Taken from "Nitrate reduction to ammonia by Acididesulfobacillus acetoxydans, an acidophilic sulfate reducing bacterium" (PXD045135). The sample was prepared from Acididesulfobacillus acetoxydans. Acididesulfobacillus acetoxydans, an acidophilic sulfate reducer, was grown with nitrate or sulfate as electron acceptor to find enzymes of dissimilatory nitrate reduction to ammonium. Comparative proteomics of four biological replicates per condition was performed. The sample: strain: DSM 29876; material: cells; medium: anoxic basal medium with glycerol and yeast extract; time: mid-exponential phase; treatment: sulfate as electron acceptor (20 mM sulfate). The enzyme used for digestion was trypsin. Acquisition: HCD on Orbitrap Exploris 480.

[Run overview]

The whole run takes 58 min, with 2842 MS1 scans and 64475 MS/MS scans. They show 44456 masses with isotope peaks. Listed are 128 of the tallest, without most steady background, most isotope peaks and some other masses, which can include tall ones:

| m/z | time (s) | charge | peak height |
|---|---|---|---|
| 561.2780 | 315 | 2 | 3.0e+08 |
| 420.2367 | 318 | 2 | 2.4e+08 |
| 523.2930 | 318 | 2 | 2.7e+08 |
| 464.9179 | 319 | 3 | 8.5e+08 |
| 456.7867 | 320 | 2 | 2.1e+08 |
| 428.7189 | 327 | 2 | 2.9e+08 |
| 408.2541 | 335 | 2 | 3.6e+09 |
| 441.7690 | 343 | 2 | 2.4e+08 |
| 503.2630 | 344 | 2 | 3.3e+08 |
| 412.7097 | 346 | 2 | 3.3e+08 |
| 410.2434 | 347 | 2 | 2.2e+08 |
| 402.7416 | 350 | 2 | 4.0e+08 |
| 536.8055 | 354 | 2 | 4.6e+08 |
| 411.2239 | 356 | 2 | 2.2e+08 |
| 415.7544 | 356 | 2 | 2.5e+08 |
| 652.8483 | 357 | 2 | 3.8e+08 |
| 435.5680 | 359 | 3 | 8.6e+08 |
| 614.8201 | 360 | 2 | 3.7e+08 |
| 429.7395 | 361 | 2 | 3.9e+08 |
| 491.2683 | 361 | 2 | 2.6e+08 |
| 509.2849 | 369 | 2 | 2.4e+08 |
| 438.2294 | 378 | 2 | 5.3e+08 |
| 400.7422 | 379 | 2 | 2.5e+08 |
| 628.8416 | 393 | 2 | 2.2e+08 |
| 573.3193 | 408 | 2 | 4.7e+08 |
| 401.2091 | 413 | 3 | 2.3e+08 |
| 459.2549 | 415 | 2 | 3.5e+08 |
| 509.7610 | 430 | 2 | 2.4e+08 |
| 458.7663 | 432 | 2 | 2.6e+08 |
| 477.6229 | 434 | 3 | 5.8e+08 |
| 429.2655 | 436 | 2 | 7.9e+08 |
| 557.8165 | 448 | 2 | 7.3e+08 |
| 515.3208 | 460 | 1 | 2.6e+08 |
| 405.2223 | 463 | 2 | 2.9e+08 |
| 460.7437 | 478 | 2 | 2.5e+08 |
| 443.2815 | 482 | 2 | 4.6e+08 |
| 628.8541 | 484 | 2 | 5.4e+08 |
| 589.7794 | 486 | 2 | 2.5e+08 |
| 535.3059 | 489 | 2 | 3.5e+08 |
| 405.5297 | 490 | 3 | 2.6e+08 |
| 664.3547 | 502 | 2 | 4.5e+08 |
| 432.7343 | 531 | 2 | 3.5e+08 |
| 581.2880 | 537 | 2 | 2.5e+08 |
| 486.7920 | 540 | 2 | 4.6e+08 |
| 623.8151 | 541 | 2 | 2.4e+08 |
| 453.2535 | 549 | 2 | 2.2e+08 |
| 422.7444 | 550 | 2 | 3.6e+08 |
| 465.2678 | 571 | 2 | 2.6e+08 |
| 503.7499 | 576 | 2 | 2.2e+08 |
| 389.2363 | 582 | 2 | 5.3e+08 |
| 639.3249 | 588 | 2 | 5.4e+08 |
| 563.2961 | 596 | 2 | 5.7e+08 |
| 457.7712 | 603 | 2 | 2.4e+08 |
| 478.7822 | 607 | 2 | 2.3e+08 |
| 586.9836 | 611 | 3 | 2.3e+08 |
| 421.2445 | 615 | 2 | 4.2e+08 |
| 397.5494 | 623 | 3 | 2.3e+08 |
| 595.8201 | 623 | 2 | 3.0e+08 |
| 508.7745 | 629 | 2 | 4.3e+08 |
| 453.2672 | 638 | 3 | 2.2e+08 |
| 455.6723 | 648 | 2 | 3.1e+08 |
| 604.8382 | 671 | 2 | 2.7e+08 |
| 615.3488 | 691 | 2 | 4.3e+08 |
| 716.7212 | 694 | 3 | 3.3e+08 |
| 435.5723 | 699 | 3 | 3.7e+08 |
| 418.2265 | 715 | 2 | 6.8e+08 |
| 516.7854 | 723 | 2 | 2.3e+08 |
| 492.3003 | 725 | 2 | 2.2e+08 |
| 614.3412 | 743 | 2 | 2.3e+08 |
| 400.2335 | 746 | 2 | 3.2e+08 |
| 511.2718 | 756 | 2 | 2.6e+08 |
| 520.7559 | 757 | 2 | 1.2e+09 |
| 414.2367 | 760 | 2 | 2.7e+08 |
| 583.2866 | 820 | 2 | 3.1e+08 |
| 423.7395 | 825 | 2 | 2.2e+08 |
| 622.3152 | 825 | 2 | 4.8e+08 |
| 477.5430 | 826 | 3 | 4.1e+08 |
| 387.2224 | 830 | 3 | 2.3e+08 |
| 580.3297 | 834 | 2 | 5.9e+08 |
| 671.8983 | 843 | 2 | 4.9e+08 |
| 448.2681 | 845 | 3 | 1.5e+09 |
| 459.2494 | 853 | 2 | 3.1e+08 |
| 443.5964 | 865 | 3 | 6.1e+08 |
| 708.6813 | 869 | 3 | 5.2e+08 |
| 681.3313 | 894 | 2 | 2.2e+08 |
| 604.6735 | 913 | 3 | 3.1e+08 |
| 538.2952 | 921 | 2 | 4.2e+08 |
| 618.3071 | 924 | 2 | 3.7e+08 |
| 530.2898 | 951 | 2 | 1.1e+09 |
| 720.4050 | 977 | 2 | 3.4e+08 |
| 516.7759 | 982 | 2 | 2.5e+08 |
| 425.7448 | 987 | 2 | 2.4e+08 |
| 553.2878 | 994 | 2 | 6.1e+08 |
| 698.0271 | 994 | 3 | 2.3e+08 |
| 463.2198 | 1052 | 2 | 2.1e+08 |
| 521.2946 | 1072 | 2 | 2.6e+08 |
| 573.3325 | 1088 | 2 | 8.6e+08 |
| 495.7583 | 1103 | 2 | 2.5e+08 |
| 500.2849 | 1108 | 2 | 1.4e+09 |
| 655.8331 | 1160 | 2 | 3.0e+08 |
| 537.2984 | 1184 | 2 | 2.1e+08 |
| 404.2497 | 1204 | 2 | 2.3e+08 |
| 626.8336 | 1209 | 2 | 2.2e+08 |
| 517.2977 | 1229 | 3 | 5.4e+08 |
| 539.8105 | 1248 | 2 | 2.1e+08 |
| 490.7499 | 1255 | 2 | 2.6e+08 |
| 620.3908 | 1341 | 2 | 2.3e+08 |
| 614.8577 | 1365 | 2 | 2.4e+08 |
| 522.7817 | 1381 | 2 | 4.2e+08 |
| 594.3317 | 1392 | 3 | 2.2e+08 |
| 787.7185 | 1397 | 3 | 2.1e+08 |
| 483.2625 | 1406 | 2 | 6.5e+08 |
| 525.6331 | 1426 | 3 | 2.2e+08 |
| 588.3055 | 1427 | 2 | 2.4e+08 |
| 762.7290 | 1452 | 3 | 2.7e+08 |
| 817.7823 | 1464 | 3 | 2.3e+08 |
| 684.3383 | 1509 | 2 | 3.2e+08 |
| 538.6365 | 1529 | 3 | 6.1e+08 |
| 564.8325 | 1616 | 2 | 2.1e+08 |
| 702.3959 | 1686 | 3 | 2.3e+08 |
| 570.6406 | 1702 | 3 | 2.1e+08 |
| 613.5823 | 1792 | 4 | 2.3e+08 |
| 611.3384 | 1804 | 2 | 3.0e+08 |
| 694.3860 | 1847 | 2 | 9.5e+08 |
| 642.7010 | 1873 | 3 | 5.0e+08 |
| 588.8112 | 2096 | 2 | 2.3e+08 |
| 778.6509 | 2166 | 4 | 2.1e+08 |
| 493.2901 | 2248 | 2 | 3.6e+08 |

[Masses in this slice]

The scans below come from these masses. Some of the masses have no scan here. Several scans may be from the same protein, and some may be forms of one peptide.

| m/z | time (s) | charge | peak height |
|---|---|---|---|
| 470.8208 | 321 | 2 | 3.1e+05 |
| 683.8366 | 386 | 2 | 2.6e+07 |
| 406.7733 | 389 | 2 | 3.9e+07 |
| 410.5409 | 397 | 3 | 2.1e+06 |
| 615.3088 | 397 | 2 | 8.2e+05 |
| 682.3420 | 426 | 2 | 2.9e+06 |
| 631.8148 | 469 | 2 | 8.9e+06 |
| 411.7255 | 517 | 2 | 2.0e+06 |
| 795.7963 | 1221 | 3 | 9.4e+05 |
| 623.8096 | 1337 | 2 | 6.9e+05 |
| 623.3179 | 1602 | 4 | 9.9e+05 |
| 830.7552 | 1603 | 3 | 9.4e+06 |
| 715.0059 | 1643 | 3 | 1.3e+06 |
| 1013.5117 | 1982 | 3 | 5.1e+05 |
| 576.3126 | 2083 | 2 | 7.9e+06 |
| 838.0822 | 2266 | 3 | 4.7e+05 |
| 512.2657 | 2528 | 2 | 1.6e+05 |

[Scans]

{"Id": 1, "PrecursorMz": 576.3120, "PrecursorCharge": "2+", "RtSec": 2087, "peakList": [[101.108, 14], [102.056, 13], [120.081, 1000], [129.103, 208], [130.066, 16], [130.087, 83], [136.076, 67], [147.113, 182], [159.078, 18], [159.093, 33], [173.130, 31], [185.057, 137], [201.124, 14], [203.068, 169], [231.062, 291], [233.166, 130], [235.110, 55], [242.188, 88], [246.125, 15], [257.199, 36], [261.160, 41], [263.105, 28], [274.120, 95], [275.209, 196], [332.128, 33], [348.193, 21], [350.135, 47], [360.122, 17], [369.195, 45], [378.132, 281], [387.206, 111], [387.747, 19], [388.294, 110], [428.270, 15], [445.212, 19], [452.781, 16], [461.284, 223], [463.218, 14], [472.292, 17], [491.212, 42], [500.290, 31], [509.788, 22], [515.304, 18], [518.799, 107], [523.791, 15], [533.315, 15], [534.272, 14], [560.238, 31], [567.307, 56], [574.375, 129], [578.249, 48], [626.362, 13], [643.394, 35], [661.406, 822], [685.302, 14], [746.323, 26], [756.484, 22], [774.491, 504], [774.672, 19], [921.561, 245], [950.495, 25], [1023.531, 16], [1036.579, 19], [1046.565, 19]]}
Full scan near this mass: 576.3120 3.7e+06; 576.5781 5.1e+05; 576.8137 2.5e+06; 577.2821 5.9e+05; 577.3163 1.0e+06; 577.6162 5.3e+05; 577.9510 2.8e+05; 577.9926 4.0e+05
First choice: DDFLSWLKK (very strong, 99%)
From: 4Fe-4S ferredoxin-type, iron-sulphur binding domain protein (DEACI_4124, A0A8S0X1U4)
Labelled peaks: 101.108: imm. K | 120.081: imm. F | 129.103: y1-H2O | 130.087: y1-NH3 | 147.113: y1 | 159.093: imm. W | 173.130: LS-CO internal | 201.124: LS internal | 203.068: a2 | 231.062: b2 | 233.166: FL-CO internal | 235.110: DF-CO internal | 242.188: LK internal | 246.125: SW-CO internal | 257.199: y2-H2O | 261.160: FL internal | 263.105: DF internal | 274.120: SW internal | 275.209: y2 | 348.193: FLS internal | 350.135: a3 | 360.122: b3-H2O | 369.195: LSW-H2O internal | 378.132: b3 | 387.206: LSW internal | 387.747: y6 2+ | 388.294: y3 | 428.270: WLK internal | 461.284: y7 2+ | 463.218: a4 | 491.212: b4 | 500.290: LSWL internal | 509.788: y8-H2O 2+ | 515.304: SWLK internal | 518.799: y8 2+ | 534.272: FLSW internal | 560.238: b5-H2O | 567.307: p-H2O 2+ | 574.375: y4 | 578.249: b5 | 643.394: y5-H2O | 661.406: y5 | 746.323: b6-H2O | 756.484: y6-H2O | 774.491: y6 | 921.561: y7 | 1036.579: y8

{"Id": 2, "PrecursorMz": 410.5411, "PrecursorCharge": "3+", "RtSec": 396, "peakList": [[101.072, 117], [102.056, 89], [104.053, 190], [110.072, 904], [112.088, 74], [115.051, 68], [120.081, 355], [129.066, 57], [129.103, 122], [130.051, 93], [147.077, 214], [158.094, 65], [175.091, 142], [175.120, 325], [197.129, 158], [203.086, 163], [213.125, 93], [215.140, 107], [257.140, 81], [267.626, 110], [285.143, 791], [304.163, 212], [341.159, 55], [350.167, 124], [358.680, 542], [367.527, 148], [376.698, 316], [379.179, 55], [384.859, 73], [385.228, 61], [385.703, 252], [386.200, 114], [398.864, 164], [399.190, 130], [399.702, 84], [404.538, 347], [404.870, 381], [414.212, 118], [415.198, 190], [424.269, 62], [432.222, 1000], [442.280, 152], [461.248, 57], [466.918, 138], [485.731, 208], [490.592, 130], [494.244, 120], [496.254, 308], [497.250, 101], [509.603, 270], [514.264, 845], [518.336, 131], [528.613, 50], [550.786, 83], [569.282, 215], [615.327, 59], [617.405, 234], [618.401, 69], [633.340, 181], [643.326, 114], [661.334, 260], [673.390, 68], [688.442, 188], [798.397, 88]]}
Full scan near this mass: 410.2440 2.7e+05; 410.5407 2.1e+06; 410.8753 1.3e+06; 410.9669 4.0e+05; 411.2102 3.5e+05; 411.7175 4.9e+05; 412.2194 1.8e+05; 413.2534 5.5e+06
First choice: EIRDFHQER (very strong, 99%)
From: Glutamate mutase epsilon subunit (glmE, A0A8S0VVH7)
Labelled peaks: 101.072: imm. Q | 102.056: a1 | 110.072: imm. H | 112.088: imm. R-NH3 | 120.081: imm. F | 158.094: y1-NH3 | 175.120: y1 | 215.140: a2 | 285.143: y4 2+ | 304.163: y2 | 350.167: y5-NH3 2+ | 358.680: y5 2+ | 367.527: y8 3+ | 399.702: b6 2+ | 404.538: p-H2O 3+ | 404.870: p-H2O 3+ M+1 | 414.212: y3-H2O | 415.198: y3-NH3 | 432.222: y3 | 485.731: y7-NH3 2+ | 494.244: y7 2+ | 496.254: b4-H2O | 514.264: b4 | 550.786: y8 2+ | 569.282: y4 | 633.340: a5 | 643.326: b5-H2O | 661.334: b5 | 798.397: b6

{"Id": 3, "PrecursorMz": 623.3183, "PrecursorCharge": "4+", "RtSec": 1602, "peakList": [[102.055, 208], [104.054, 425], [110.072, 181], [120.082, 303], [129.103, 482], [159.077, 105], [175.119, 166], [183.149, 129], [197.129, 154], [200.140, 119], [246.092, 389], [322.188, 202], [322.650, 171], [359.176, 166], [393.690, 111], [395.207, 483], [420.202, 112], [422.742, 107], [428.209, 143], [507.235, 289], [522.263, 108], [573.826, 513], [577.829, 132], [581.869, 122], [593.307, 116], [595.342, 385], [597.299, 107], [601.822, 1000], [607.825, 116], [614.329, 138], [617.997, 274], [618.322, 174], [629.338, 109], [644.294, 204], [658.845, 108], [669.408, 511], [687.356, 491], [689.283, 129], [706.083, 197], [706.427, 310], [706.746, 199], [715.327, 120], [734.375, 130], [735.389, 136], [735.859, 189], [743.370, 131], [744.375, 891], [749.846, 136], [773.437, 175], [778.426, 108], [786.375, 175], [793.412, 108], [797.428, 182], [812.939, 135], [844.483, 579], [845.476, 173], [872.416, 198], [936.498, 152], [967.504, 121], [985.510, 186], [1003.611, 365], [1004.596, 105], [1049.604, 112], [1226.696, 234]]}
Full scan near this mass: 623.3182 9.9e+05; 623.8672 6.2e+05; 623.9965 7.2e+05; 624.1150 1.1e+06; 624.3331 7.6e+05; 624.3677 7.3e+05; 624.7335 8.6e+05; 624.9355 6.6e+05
First choice: EQKIFDELNGNPARLNEAEFR (strong, 90%)
From: 4Fe-4S ferredoxin-type, iron-sulphur binding domain protein (DEACI_4124, A0A8S0X1U4)
Labelled peaks: 102.055: a1 | 120.082: imm. F | 175.119: y1 | 322.188: y2 | 522.263: y4 | 593.307: y10-NH3 2+ | 601.822: y10 2+ | 629.338: b5-NH3 | 658.845: y11 2+ | 687.356: y12 2+ | 735.859: y13-NH3 2+ | 743.370: b6-H2O | 744.375: y13 2+ | 872.416: b7-H2O | 985.510: b8-H2O
Another precursor seems to contribute: GLLERIDTSVAAHSGMGR [z=3] - 420.202: y4 | 507.235: y5 | 644.294: y6 | 786.375: y8

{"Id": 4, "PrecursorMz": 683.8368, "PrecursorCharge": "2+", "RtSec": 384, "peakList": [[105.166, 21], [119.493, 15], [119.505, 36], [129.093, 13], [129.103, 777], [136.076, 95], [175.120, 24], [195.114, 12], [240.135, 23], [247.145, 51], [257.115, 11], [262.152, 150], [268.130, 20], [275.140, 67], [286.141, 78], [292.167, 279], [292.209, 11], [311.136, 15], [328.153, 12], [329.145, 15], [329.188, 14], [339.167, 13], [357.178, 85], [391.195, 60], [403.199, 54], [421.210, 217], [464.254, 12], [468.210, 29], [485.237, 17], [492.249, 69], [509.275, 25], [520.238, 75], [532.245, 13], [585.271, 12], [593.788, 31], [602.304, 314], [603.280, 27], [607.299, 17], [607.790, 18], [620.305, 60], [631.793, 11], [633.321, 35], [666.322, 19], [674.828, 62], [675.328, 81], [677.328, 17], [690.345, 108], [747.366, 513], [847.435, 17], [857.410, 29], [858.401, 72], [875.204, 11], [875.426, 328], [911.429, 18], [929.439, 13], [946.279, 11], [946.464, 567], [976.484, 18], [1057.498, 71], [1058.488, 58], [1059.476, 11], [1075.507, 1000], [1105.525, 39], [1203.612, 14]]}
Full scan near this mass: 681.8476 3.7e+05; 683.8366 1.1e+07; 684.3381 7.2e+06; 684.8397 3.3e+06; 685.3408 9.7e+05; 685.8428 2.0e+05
First choice: YKEAQGGIEESR (very strong, 99%)
From: Glutamate mutase epsilon subunit (glmE, A0A8S0VVH7)
Labelled peaks: 136.076: imm. Y | 175.120: y1 | 262.152: y2 | 275.140: b2-NH3 | 292.167: b2 | 311.136: EAQ-H2O internal | 329.145: EAQ internal | 339.167: b6 2+ | 357.178: GGIE internal | 391.195: y3 | 403.199: b3-H2O | 421.210: b3 | 464.254: a4 | 492.249: b4 | 520.238: y4 | 593.788: y11-NH3 2+ | 602.304: y11 2+ | 603.280: b5-NH3 | 620.305: b5 | 633.321: y5 | 674.828: p-H2O 2+ | 675.328: p-NH3 2+ | 677.328: b6 | 690.345: y6 | 747.366: y7 | 847.435: b8 | 857.410: y8-H2O | 858.401: y8-NH3 | 875.426: y8 | 929.439: y9-NH3 | 946.464: y9 | 976.484: b9 | 1057.498: y10-H2O | 1058.488: y10-NH3 | 1075.507: y10 | 1105.525: b10 | 1203.612: y11

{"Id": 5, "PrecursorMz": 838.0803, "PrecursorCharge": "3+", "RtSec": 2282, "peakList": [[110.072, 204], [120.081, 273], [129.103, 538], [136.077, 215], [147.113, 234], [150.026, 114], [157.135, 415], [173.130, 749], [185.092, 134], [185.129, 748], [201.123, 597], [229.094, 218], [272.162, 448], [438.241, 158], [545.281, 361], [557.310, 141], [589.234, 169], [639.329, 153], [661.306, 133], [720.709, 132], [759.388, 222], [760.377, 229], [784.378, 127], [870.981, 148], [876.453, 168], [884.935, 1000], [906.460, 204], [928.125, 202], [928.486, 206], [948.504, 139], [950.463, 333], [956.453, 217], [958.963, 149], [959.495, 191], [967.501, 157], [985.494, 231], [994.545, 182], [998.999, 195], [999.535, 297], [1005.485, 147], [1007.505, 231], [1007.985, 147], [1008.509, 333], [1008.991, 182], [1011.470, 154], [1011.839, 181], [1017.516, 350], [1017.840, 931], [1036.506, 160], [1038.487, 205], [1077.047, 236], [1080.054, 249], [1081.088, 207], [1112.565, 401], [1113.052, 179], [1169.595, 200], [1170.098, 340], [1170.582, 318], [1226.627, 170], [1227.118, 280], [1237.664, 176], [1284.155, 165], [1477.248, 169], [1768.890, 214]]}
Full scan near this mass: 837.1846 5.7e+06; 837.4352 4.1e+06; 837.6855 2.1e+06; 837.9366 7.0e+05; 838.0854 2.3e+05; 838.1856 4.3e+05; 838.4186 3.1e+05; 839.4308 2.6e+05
First choice: SLALNNMPDFNDSVWEKLYQK (strong, 90%)
From: 4Fe-4S ferredoxin-type, iron-sulphur binding domain protein (DEACI_4124, A0A8S0X1U4)
Labelled peaks: 120.081: imm. F | 129.103: y1-H2O | 136.077: imm. Y | 147.113: y1 | 173.130: a2 | 201.123: b2 | 272.162: b3 | 438.241: y3 | 557.310: WEKL internal | 639.329: y10-H2O 2+ | 884.935: y14 2+ | 950.463: y15 2+ | 956.453: b9 | 994.545: y7 | 1768.890: y14

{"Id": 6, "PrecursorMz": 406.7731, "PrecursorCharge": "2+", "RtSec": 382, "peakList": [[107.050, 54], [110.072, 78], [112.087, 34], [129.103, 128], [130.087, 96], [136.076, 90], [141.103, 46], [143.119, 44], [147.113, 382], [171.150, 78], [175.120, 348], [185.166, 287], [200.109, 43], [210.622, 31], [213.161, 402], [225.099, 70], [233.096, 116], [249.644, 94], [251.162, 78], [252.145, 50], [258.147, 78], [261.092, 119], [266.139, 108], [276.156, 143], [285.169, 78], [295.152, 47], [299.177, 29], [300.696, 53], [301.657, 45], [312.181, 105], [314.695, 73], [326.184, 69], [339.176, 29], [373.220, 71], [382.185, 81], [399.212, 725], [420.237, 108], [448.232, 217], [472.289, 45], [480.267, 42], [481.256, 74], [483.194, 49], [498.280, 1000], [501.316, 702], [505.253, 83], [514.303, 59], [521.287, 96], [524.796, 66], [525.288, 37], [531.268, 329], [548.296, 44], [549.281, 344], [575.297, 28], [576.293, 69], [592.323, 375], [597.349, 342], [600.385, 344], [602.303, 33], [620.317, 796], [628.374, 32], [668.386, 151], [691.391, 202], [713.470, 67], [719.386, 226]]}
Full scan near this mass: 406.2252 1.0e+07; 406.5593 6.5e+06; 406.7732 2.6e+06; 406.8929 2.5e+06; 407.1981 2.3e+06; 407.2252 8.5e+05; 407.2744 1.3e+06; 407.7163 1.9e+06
First choice: VLVPTRK (weak, 60%); other (weak, 40%)
From: 4Fe-4S ferredoxin-type, iron-sulphur binding domain protein (DEACI_4124, A0A8S0X1U4), if the peptide is right
Labelled peaks: 112.087: imm. R-NH3 | 129.103: y1-H2O | 130.087: y1-NH3 | 147.113: y1 | 185.166: a2 | 213.161: b2 | 251.162: y4 2+ | 300.696: y5 2+ | 501.316: y4 | 600.385: y5 | 713.470: y6
Another precursor seems to contribute: RAGYTAVVSHR [z=3] - 175.120: y1 | 285.169: b3 | 312.181: y2 | 399.212: y3 | 448.232: b4 | 498.280: y4 | 549.281: b5 | 597.349: y5 | 620.317: b6 | 668.386: y6 | 719.386: b7

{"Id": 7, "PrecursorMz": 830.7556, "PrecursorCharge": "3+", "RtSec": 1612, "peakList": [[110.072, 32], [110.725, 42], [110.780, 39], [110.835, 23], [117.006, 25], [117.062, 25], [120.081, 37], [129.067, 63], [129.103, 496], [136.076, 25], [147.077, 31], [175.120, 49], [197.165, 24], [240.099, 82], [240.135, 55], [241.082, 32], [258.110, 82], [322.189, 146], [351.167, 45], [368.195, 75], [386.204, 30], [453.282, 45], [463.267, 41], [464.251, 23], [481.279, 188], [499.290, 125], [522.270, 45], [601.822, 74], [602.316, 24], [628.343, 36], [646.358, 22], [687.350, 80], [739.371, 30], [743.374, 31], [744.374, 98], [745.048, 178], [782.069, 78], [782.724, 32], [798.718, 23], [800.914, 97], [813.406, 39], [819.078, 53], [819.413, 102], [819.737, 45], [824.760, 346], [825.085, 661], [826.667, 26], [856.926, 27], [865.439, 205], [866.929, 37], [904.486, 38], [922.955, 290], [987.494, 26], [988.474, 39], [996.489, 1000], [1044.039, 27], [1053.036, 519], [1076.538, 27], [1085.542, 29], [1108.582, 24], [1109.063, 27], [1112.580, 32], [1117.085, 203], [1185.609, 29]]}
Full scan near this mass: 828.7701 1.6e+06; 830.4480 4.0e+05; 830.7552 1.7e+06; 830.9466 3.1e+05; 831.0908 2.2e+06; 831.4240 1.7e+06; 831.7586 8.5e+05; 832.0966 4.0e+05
The same neutral mass as scan 3, in a different charge state and at about the same time. Recurring here: that scan's y1, y2, y4, y10 2+, y12 2+ and y13 2+.
First choice: EQKIFDELNGNPARLNEAEFR (very strong, 99%)
From: 4Fe-4S ferredoxin-type, iron-sulphur binding domain protein (DEACI_4124, A0A8S0X1U4)
Labelled peaks: 120.081: imm. F | 175.120: y1 | 240.099: b2-H2O | 241.082: b2-NH3 | 258.110: b2 | 322.189: y2 | 368.195: b3-H2O | 386.204: b3 | 481.279: b4-H2O | 499.290: b4 | 522.270: y4 | 601.822: y10 2+ | 628.343: b5-H2O | 646.358: b5 | 687.350: y12 2+ | 743.374: b6-H2O | 744.374: y13 2+ | 800.914: y14 2+ | 824.760: p-H2O 3+ | 825.085: p-NH3 3+ | 856.926: y15-NH3 2+ | 865.439: y15 2+ | 922.955: y16 2+ | 987.494: y17-H2O 2+ | 996.489: y17 2+ | 1044.039: y18-H2O 2+ | 1053.036: y18 2+ | 1076.538: b19-NH3 2+ | 1117.085: y19 2+ | 1185.609: y10-NH3

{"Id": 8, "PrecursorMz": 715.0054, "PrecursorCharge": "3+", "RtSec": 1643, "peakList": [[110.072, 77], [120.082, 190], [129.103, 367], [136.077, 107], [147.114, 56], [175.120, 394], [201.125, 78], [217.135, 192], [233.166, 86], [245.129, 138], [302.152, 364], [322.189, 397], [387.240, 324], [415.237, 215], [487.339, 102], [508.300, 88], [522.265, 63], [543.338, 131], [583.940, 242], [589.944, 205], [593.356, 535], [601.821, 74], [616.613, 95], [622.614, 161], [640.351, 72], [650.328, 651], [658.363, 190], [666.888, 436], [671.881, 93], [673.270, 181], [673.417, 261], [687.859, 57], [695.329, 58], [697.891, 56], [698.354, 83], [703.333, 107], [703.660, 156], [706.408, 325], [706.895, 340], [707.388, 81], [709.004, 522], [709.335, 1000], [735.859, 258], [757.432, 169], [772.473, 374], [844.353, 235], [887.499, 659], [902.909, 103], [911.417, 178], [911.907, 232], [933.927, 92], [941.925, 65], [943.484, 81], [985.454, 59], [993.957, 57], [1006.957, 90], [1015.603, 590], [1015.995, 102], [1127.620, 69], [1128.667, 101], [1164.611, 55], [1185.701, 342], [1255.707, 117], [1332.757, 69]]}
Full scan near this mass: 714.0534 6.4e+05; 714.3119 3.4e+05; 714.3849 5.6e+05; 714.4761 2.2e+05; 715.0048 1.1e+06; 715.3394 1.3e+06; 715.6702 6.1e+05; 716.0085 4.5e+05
First choice: IFDELNGNPARLNEAEFR and a calcium ion in place of two protons (+37.947 Da), position not fixed by the fragments (very weak, 30%); other (moderate, 70%)
From: 4Fe-4S ferredoxin-type, iron-sulphur binding domain protein (DEACI_4124, A0A8S0X1U4), if the peptide is right
Labelled peaks: 120.082: imm. F | 175.120: y1 | 233.166: a2 | 322.189: y2 | 522.265: y4 | 601.821: y10 2+ | 650.328: y11-NH3 2+ | 709.004: p-H2O 3+ | 709.335: p-NH3 3+ | 735.859: y13-NH3 2+ | 911.417: b16 2+ | 941.925: y16 2+

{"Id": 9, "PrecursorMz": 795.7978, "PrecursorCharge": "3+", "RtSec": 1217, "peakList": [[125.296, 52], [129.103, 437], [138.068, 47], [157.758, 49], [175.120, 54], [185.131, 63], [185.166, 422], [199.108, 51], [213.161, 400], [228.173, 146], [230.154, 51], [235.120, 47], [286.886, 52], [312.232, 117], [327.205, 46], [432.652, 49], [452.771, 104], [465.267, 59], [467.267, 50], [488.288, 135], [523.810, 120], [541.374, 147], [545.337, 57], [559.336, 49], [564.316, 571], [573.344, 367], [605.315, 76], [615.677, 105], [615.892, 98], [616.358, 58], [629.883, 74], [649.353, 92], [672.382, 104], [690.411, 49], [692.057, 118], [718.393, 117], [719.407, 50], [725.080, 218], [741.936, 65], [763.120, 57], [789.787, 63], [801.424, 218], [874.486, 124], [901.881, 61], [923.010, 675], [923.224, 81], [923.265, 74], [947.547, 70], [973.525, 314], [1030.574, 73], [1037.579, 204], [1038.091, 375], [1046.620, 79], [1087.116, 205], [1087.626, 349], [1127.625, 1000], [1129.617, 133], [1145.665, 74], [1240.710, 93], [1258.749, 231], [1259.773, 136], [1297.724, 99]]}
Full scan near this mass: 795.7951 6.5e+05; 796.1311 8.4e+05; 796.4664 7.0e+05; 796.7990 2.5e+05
First choice: VIVKTPHEALGIPTKEANAAGLR (very strong, 99%)
From: Glutamate mutase epsilon subunit (glmE, A0A8S0VVH7)
Labelled peaks: 175.120: y1 | 185.131: AL internal | 185.166: a2 | 199.108: TP internal | 213.161: b2 | 228.173: VK internal | 235.120: PH internal | 312.232: b3 | 327.205: KTP internal | 452.771: b8 2+ | 465.267: y9 2+ | 488.288: b9 2+ | 541.374: b5 | 564.316: y11 2+ | 573.344: b11 2+ | 629.883: b12 2+ | 672.382: y7 | 692.057: y20 3+ | 725.080: y21 3+ | 789.787: p-H2O 3+ | 801.424: y8 | 874.486: y17 2+ | 923.010: y18 2+ | 973.525: y19 2+ | 1030.574: y10 | 1037.579: y20 2+ | 1087.116: y21 2+ | 1087.626: y21 2+ M+1 | 1127.625: y11 | 1145.665: b11 | 1240.710: y12 | 1258.749: b12 | 1297.724: y13

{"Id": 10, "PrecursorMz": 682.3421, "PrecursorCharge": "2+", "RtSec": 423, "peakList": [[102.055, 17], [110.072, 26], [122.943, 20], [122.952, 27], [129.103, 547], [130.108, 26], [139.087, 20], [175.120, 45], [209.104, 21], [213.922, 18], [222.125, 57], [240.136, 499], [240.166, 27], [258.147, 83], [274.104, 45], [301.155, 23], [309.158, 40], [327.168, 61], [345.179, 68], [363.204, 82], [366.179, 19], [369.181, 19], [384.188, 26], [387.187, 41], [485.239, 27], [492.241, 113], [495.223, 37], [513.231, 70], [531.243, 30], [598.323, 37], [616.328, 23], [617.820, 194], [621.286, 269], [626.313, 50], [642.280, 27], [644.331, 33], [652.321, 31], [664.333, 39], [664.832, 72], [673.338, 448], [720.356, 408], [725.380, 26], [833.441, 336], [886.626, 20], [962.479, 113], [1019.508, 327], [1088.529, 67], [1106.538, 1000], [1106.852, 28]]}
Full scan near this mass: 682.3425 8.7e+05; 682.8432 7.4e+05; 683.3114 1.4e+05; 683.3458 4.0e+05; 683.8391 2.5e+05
First choice: EKSGEIVEETSR (very strong, 99%)
From: 4Fe-4S ferredoxin-type, iron-sulphur binding domain protein (DEACI_4124, A0A8S0X1U4)
Labelled peaks: 102.055: a1 | 175.120: y1 | 240.136: b2-H2O | 258.147: b2 | 274.104: SGE internal | 327.168: b3-H2O | 345.179: b3 | 363.204: y3 | 384.188: b4-H2O | 387.187: SGEI internal | 492.241: y4 | 513.231: b5-H2O | 531.243: b5 | 617.820: y11 2+ | 621.286: y5 | 626.313: b6-H2O | 644.331: b6 | 673.338: p-H2O 2+ | 720.356: y6 | 725.380: b7-H2O | 833.441: y7 | 962.479: y8 | 1019.508: y9 | 1088.529: y10-H2O | 1106.538: y10

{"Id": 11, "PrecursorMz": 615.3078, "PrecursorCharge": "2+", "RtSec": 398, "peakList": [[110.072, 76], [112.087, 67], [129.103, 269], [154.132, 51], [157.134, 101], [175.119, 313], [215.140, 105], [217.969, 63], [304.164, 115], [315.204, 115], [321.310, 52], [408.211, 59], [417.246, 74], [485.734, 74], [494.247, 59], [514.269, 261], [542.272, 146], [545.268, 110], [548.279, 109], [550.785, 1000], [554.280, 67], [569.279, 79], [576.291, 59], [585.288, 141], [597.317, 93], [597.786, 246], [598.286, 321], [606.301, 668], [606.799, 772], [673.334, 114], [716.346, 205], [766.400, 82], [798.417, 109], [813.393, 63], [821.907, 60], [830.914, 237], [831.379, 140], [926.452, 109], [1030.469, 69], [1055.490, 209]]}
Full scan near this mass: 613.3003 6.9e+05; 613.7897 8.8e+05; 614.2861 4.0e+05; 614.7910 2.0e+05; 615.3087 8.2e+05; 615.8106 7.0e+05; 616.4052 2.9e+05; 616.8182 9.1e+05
Same neutral mass as scan 2, in a different charge state and at about the same time. The peaks in common include scan 2's b4, y1, y2, y4, y7 2+ and y8 2+.
First choice: EIRDFHQER (very strong, 99%)
From: Glutamate mutase epsilon subunit (glmE, A0A8S0VVH7)
Labelled peaks: 110.072: imm. H | 112.087: imm. R-NH3 | 175.119: y1 | 215.140: a2 | 304.164: y2 | 485.734: y7-NH3 2+ | 494.247: y7 2+ | 514.269: b4 | 542.272: y8-NH3 2+ | 550.785: y8 2+ | 569.279: y4 | 606.301: p-H2O 2+ | 606.799: p-NH3 2+ | 716.346: y5 | 831.379: y6 | 926.452: b7 | 1055.490: b8

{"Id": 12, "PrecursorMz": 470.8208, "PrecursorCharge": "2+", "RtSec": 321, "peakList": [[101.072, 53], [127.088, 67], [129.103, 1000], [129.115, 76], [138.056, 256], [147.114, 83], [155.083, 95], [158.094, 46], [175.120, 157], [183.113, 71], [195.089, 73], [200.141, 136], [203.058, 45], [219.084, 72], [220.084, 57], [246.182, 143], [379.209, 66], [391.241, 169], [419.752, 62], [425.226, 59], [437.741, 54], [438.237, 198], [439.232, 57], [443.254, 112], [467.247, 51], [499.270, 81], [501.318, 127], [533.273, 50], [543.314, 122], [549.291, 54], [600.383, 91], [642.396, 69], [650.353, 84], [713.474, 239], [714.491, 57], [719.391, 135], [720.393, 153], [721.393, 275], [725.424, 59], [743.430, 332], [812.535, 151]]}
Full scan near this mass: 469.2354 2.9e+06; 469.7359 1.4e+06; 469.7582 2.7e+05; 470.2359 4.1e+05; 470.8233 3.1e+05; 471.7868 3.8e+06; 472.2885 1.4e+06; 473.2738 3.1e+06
First choice: KVLVPTRK (strong, 90%)
From: 4Fe-4S ferredoxin-type, iron-sulphur binding domain protein (DEACI_4124, A0A8S0X1U4)
Labelled peaks: 129.103: y1-H2O | 129.115: imm. R | 147.114: y1 | 501.318: y4 | 600.383: y5 | 713.474: y6 | 812.535: y7

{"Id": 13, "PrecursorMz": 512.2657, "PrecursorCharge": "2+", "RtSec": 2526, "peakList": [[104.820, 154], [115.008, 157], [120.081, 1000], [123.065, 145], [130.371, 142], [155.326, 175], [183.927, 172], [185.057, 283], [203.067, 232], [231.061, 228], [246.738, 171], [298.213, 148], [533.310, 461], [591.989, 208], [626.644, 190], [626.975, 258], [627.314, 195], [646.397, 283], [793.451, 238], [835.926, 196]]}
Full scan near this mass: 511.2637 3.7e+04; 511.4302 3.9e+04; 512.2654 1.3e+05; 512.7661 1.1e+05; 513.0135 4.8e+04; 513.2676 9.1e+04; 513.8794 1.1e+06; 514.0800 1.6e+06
Relative to scan 1, the neutral mass is about 128.09 Da lighter. Recurring here: scan 1's b2. Moved by the same mass: scan 1's y5 to 533.310 (y4 here), y6 to 646.397 (y5 here), y7 to 793.451 (y6 here).
First choice: DDFLSWLK (strong, 90%)
From: 4Fe-4S ferredoxin-type, iron-sulphur binding domain protein (DEACI_4124, A0A8S0X1U4)
Labelled peaks: 120.081: imm. F | 203.067: a2 | 231.061: b2 | 533.310: y4 | 646.397: y5 | 793.451: y6

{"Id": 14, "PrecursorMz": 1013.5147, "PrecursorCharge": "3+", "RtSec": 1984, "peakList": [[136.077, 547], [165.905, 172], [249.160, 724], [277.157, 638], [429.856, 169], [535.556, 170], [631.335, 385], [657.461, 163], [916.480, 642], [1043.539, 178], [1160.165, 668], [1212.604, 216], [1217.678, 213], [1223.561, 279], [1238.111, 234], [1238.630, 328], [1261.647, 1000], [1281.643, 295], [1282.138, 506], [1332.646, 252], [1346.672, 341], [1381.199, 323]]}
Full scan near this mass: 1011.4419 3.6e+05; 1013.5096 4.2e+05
First choice: YLAQSGSDTGLEILEQAPFTPAESKEQK isolated at M+1 (weak, 60%); other (weak, 40%)
From: 4Fe-4S ferredoxin-type, iron-sulphur binding domain protein (DEACI_4124, A0A8S0X1U4), if the peptide is right
Labelled peaks: 136.077: imm. Y | 249.160: a2 | 277.157: b2 | 631.335: y11 2+ | 916.480: y8 | 1238.111: y23 2+ | 1261.647: y11 | 1281.643: y24 2+ | 1282.138: y24 2+ M+1 | 1381.199: y26 2+

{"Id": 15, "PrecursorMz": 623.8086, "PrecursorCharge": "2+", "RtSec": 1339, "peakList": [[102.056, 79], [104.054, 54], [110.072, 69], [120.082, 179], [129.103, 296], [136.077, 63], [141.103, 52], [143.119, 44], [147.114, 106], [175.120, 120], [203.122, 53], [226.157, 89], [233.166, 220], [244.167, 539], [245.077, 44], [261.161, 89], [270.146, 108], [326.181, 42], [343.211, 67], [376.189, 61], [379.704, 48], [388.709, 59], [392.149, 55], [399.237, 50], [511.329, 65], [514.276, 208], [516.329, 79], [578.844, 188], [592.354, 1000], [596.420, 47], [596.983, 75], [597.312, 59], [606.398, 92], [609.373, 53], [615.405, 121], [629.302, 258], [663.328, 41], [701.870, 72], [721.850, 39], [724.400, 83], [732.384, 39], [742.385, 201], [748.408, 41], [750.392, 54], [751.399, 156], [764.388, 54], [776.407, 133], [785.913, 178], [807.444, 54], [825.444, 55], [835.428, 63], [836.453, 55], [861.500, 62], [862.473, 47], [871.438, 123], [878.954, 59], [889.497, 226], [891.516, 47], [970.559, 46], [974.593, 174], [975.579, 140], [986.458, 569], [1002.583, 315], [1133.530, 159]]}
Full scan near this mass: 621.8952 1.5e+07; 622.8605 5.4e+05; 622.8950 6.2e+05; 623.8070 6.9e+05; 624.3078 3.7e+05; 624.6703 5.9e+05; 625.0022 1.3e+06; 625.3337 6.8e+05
First choice: IFDELN(deam)GNPAR (very strong, 99%)
From: 4Fe-4S ferredoxin-type, iron-sulphur binding domain protein (DEACI_4124, A0A8S0X1U4)
Labelled peaks: 102.056: imm. E | 120.082: imm. F | 175.120: y1 | 233.166: a2 | 261.161: b2 | 326.181: y3-NH3 | 343.211: y3 | 376.189: b3 | 392.149: FDE internal | 514.276: y5 | 629.302: y6 | 742.385: y7 | 871.438: y8 | 986.458: y9 | 1133.530: y10

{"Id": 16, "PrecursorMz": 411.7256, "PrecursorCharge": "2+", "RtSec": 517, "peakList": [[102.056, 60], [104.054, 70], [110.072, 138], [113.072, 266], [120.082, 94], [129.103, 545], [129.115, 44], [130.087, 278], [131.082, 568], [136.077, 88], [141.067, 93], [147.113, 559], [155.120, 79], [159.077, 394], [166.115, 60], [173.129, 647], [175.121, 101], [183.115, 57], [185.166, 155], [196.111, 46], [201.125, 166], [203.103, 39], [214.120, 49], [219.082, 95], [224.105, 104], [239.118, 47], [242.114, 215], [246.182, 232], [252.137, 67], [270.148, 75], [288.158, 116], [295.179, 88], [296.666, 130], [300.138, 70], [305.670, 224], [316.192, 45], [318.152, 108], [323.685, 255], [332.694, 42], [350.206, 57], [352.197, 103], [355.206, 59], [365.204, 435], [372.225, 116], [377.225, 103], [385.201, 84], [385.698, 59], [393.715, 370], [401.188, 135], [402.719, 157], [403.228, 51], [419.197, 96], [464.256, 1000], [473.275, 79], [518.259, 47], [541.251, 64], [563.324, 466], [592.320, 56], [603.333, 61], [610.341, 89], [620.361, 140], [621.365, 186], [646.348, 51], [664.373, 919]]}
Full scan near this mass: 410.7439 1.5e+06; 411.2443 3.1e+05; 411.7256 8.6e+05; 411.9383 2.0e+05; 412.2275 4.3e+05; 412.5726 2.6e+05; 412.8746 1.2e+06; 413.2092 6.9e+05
First choice: GTTVSMVK (very strong, 99%)
From: Anti-sigma F factor (spoIIAB, A0A8S0Y3H9)
Labelled peaks: 104.054: imm. M | 129.103: y1-H2O | 130.087: y1-NH3 | 131.082: a2 | 141.067: b2-H2O | 147.113: y1 | 159.077: b2 | 173.129: TV-CO internal | 183.115: TV-H2O internal | 201.125: TV internal | 203.103: TT internal | 219.082: SM internal | 242.114: b3-H2O | 246.182: y2 | 270.148: TVS-H2O internal | 288.158: TVS internal | 300.138: VSM-H2O internal | 318.152: VSM internal | 323.685: y6-H2O 2+ | 332.694: y6 2+ | 377.225: y3 | 402.719: p-H2O 2+ | 419.197: TVSM internal | 464.256: y4 | 563.324: y5 | 664.373: y6

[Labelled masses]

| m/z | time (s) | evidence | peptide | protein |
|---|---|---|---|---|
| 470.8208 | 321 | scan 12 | KVLVPTRK | 4Fe-4S ferredoxin-type, iron-sulphur binding domain protein (A0A8S0X1U4) |
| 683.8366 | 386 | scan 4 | YKEAQGGIEESR | glmE |
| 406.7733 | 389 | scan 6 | VLVPTRK (uncertain) | 4Fe-4S ferredoxin-type, iron-sulphur binding domain protein (A0A8S0X1U4), if the peptide is right |
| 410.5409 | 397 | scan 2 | EIRDFHQER | glmE |
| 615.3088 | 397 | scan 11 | EIRDFHQER | glmE |
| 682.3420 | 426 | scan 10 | EKSGEIVEETSR | 4Fe-4S ferredoxin-type, iron-sulphur binding domain protein (A0A8S0X1U4) |
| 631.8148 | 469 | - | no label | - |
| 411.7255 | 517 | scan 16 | GTTVSMVK | spoIIAB |
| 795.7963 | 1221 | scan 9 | VIVKTPHEALGIPTKEANAAGLR | glmE |
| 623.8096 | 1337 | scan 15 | IFDELN(deam)GNPAR | 4Fe-4S ferredoxin-type, iron-sulphur binding domain protein (A0A8S0X1U4) |
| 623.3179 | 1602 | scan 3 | EQKIFDELNGNPARLNEAEFR | 4Fe-4S ferredoxin-type, iron-sulphur binding domain protein (A0A8S0X1U4) |
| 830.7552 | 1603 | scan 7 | EQKIFDELNGNPARLNEAEFR | 4Fe-4S ferredoxin-type, iron-sulphur binding domain protein (A0A8S0X1U4) |
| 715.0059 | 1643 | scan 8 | IFDELNGNPARLNEAEFR plus a calcium ion in place of two protons (+37.947 Da), site not determined (only a guess) | 4Fe-4S ferredoxin-type, iron-sulphur binding domain protein (A0A8S0X1U4), if the peptide is right |
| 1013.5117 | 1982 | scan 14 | YLAQSGSDTGLEILEQAPFTPAESKEQK isolated at M+1 (uncertain) | 4Fe-4S ferredoxin-type, iron-sulphur binding domain protein (A0A8S0X1U4), if the peptide is right |
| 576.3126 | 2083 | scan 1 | DDFLSWLKK | 4Fe-4S ferredoxin-type, iron-sulphur binding domain protein (A0A8S0X1U4) |
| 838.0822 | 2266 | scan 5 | SLALNNMPDFNDSVWEKLYQK | 4Fe-4S ferredoxin-type, iron-sulphur binding domain protein (A0A8S0X1U4) |
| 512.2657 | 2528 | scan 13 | DDFLSWLK | 4Fe-4S ferredoxin-type, iron-sulphur binding domain protein (A0A8S0X1U4) |

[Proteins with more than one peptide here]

- Scans 1, 3, 5, 7, 10, 12, 13 and 15: 7 peptides of 4Fe-4S ferredoxin-type, iron-sulphur binding domain protein (DEACI_4124, A0A8S0X1U4). These scans cover residues 8-16, 22-29, 74-85 and 191-232 of its 343 residues. Scans 6, 8 and 14 may belong here too.
- Scans 2, 4, 9 and 11: 3 peptides of Glutamate mutase epsilon subunit (glmE, A0A8S0VVH7). These scans cover residues 104-115, 323-345 and 441-449 of its 484 residues.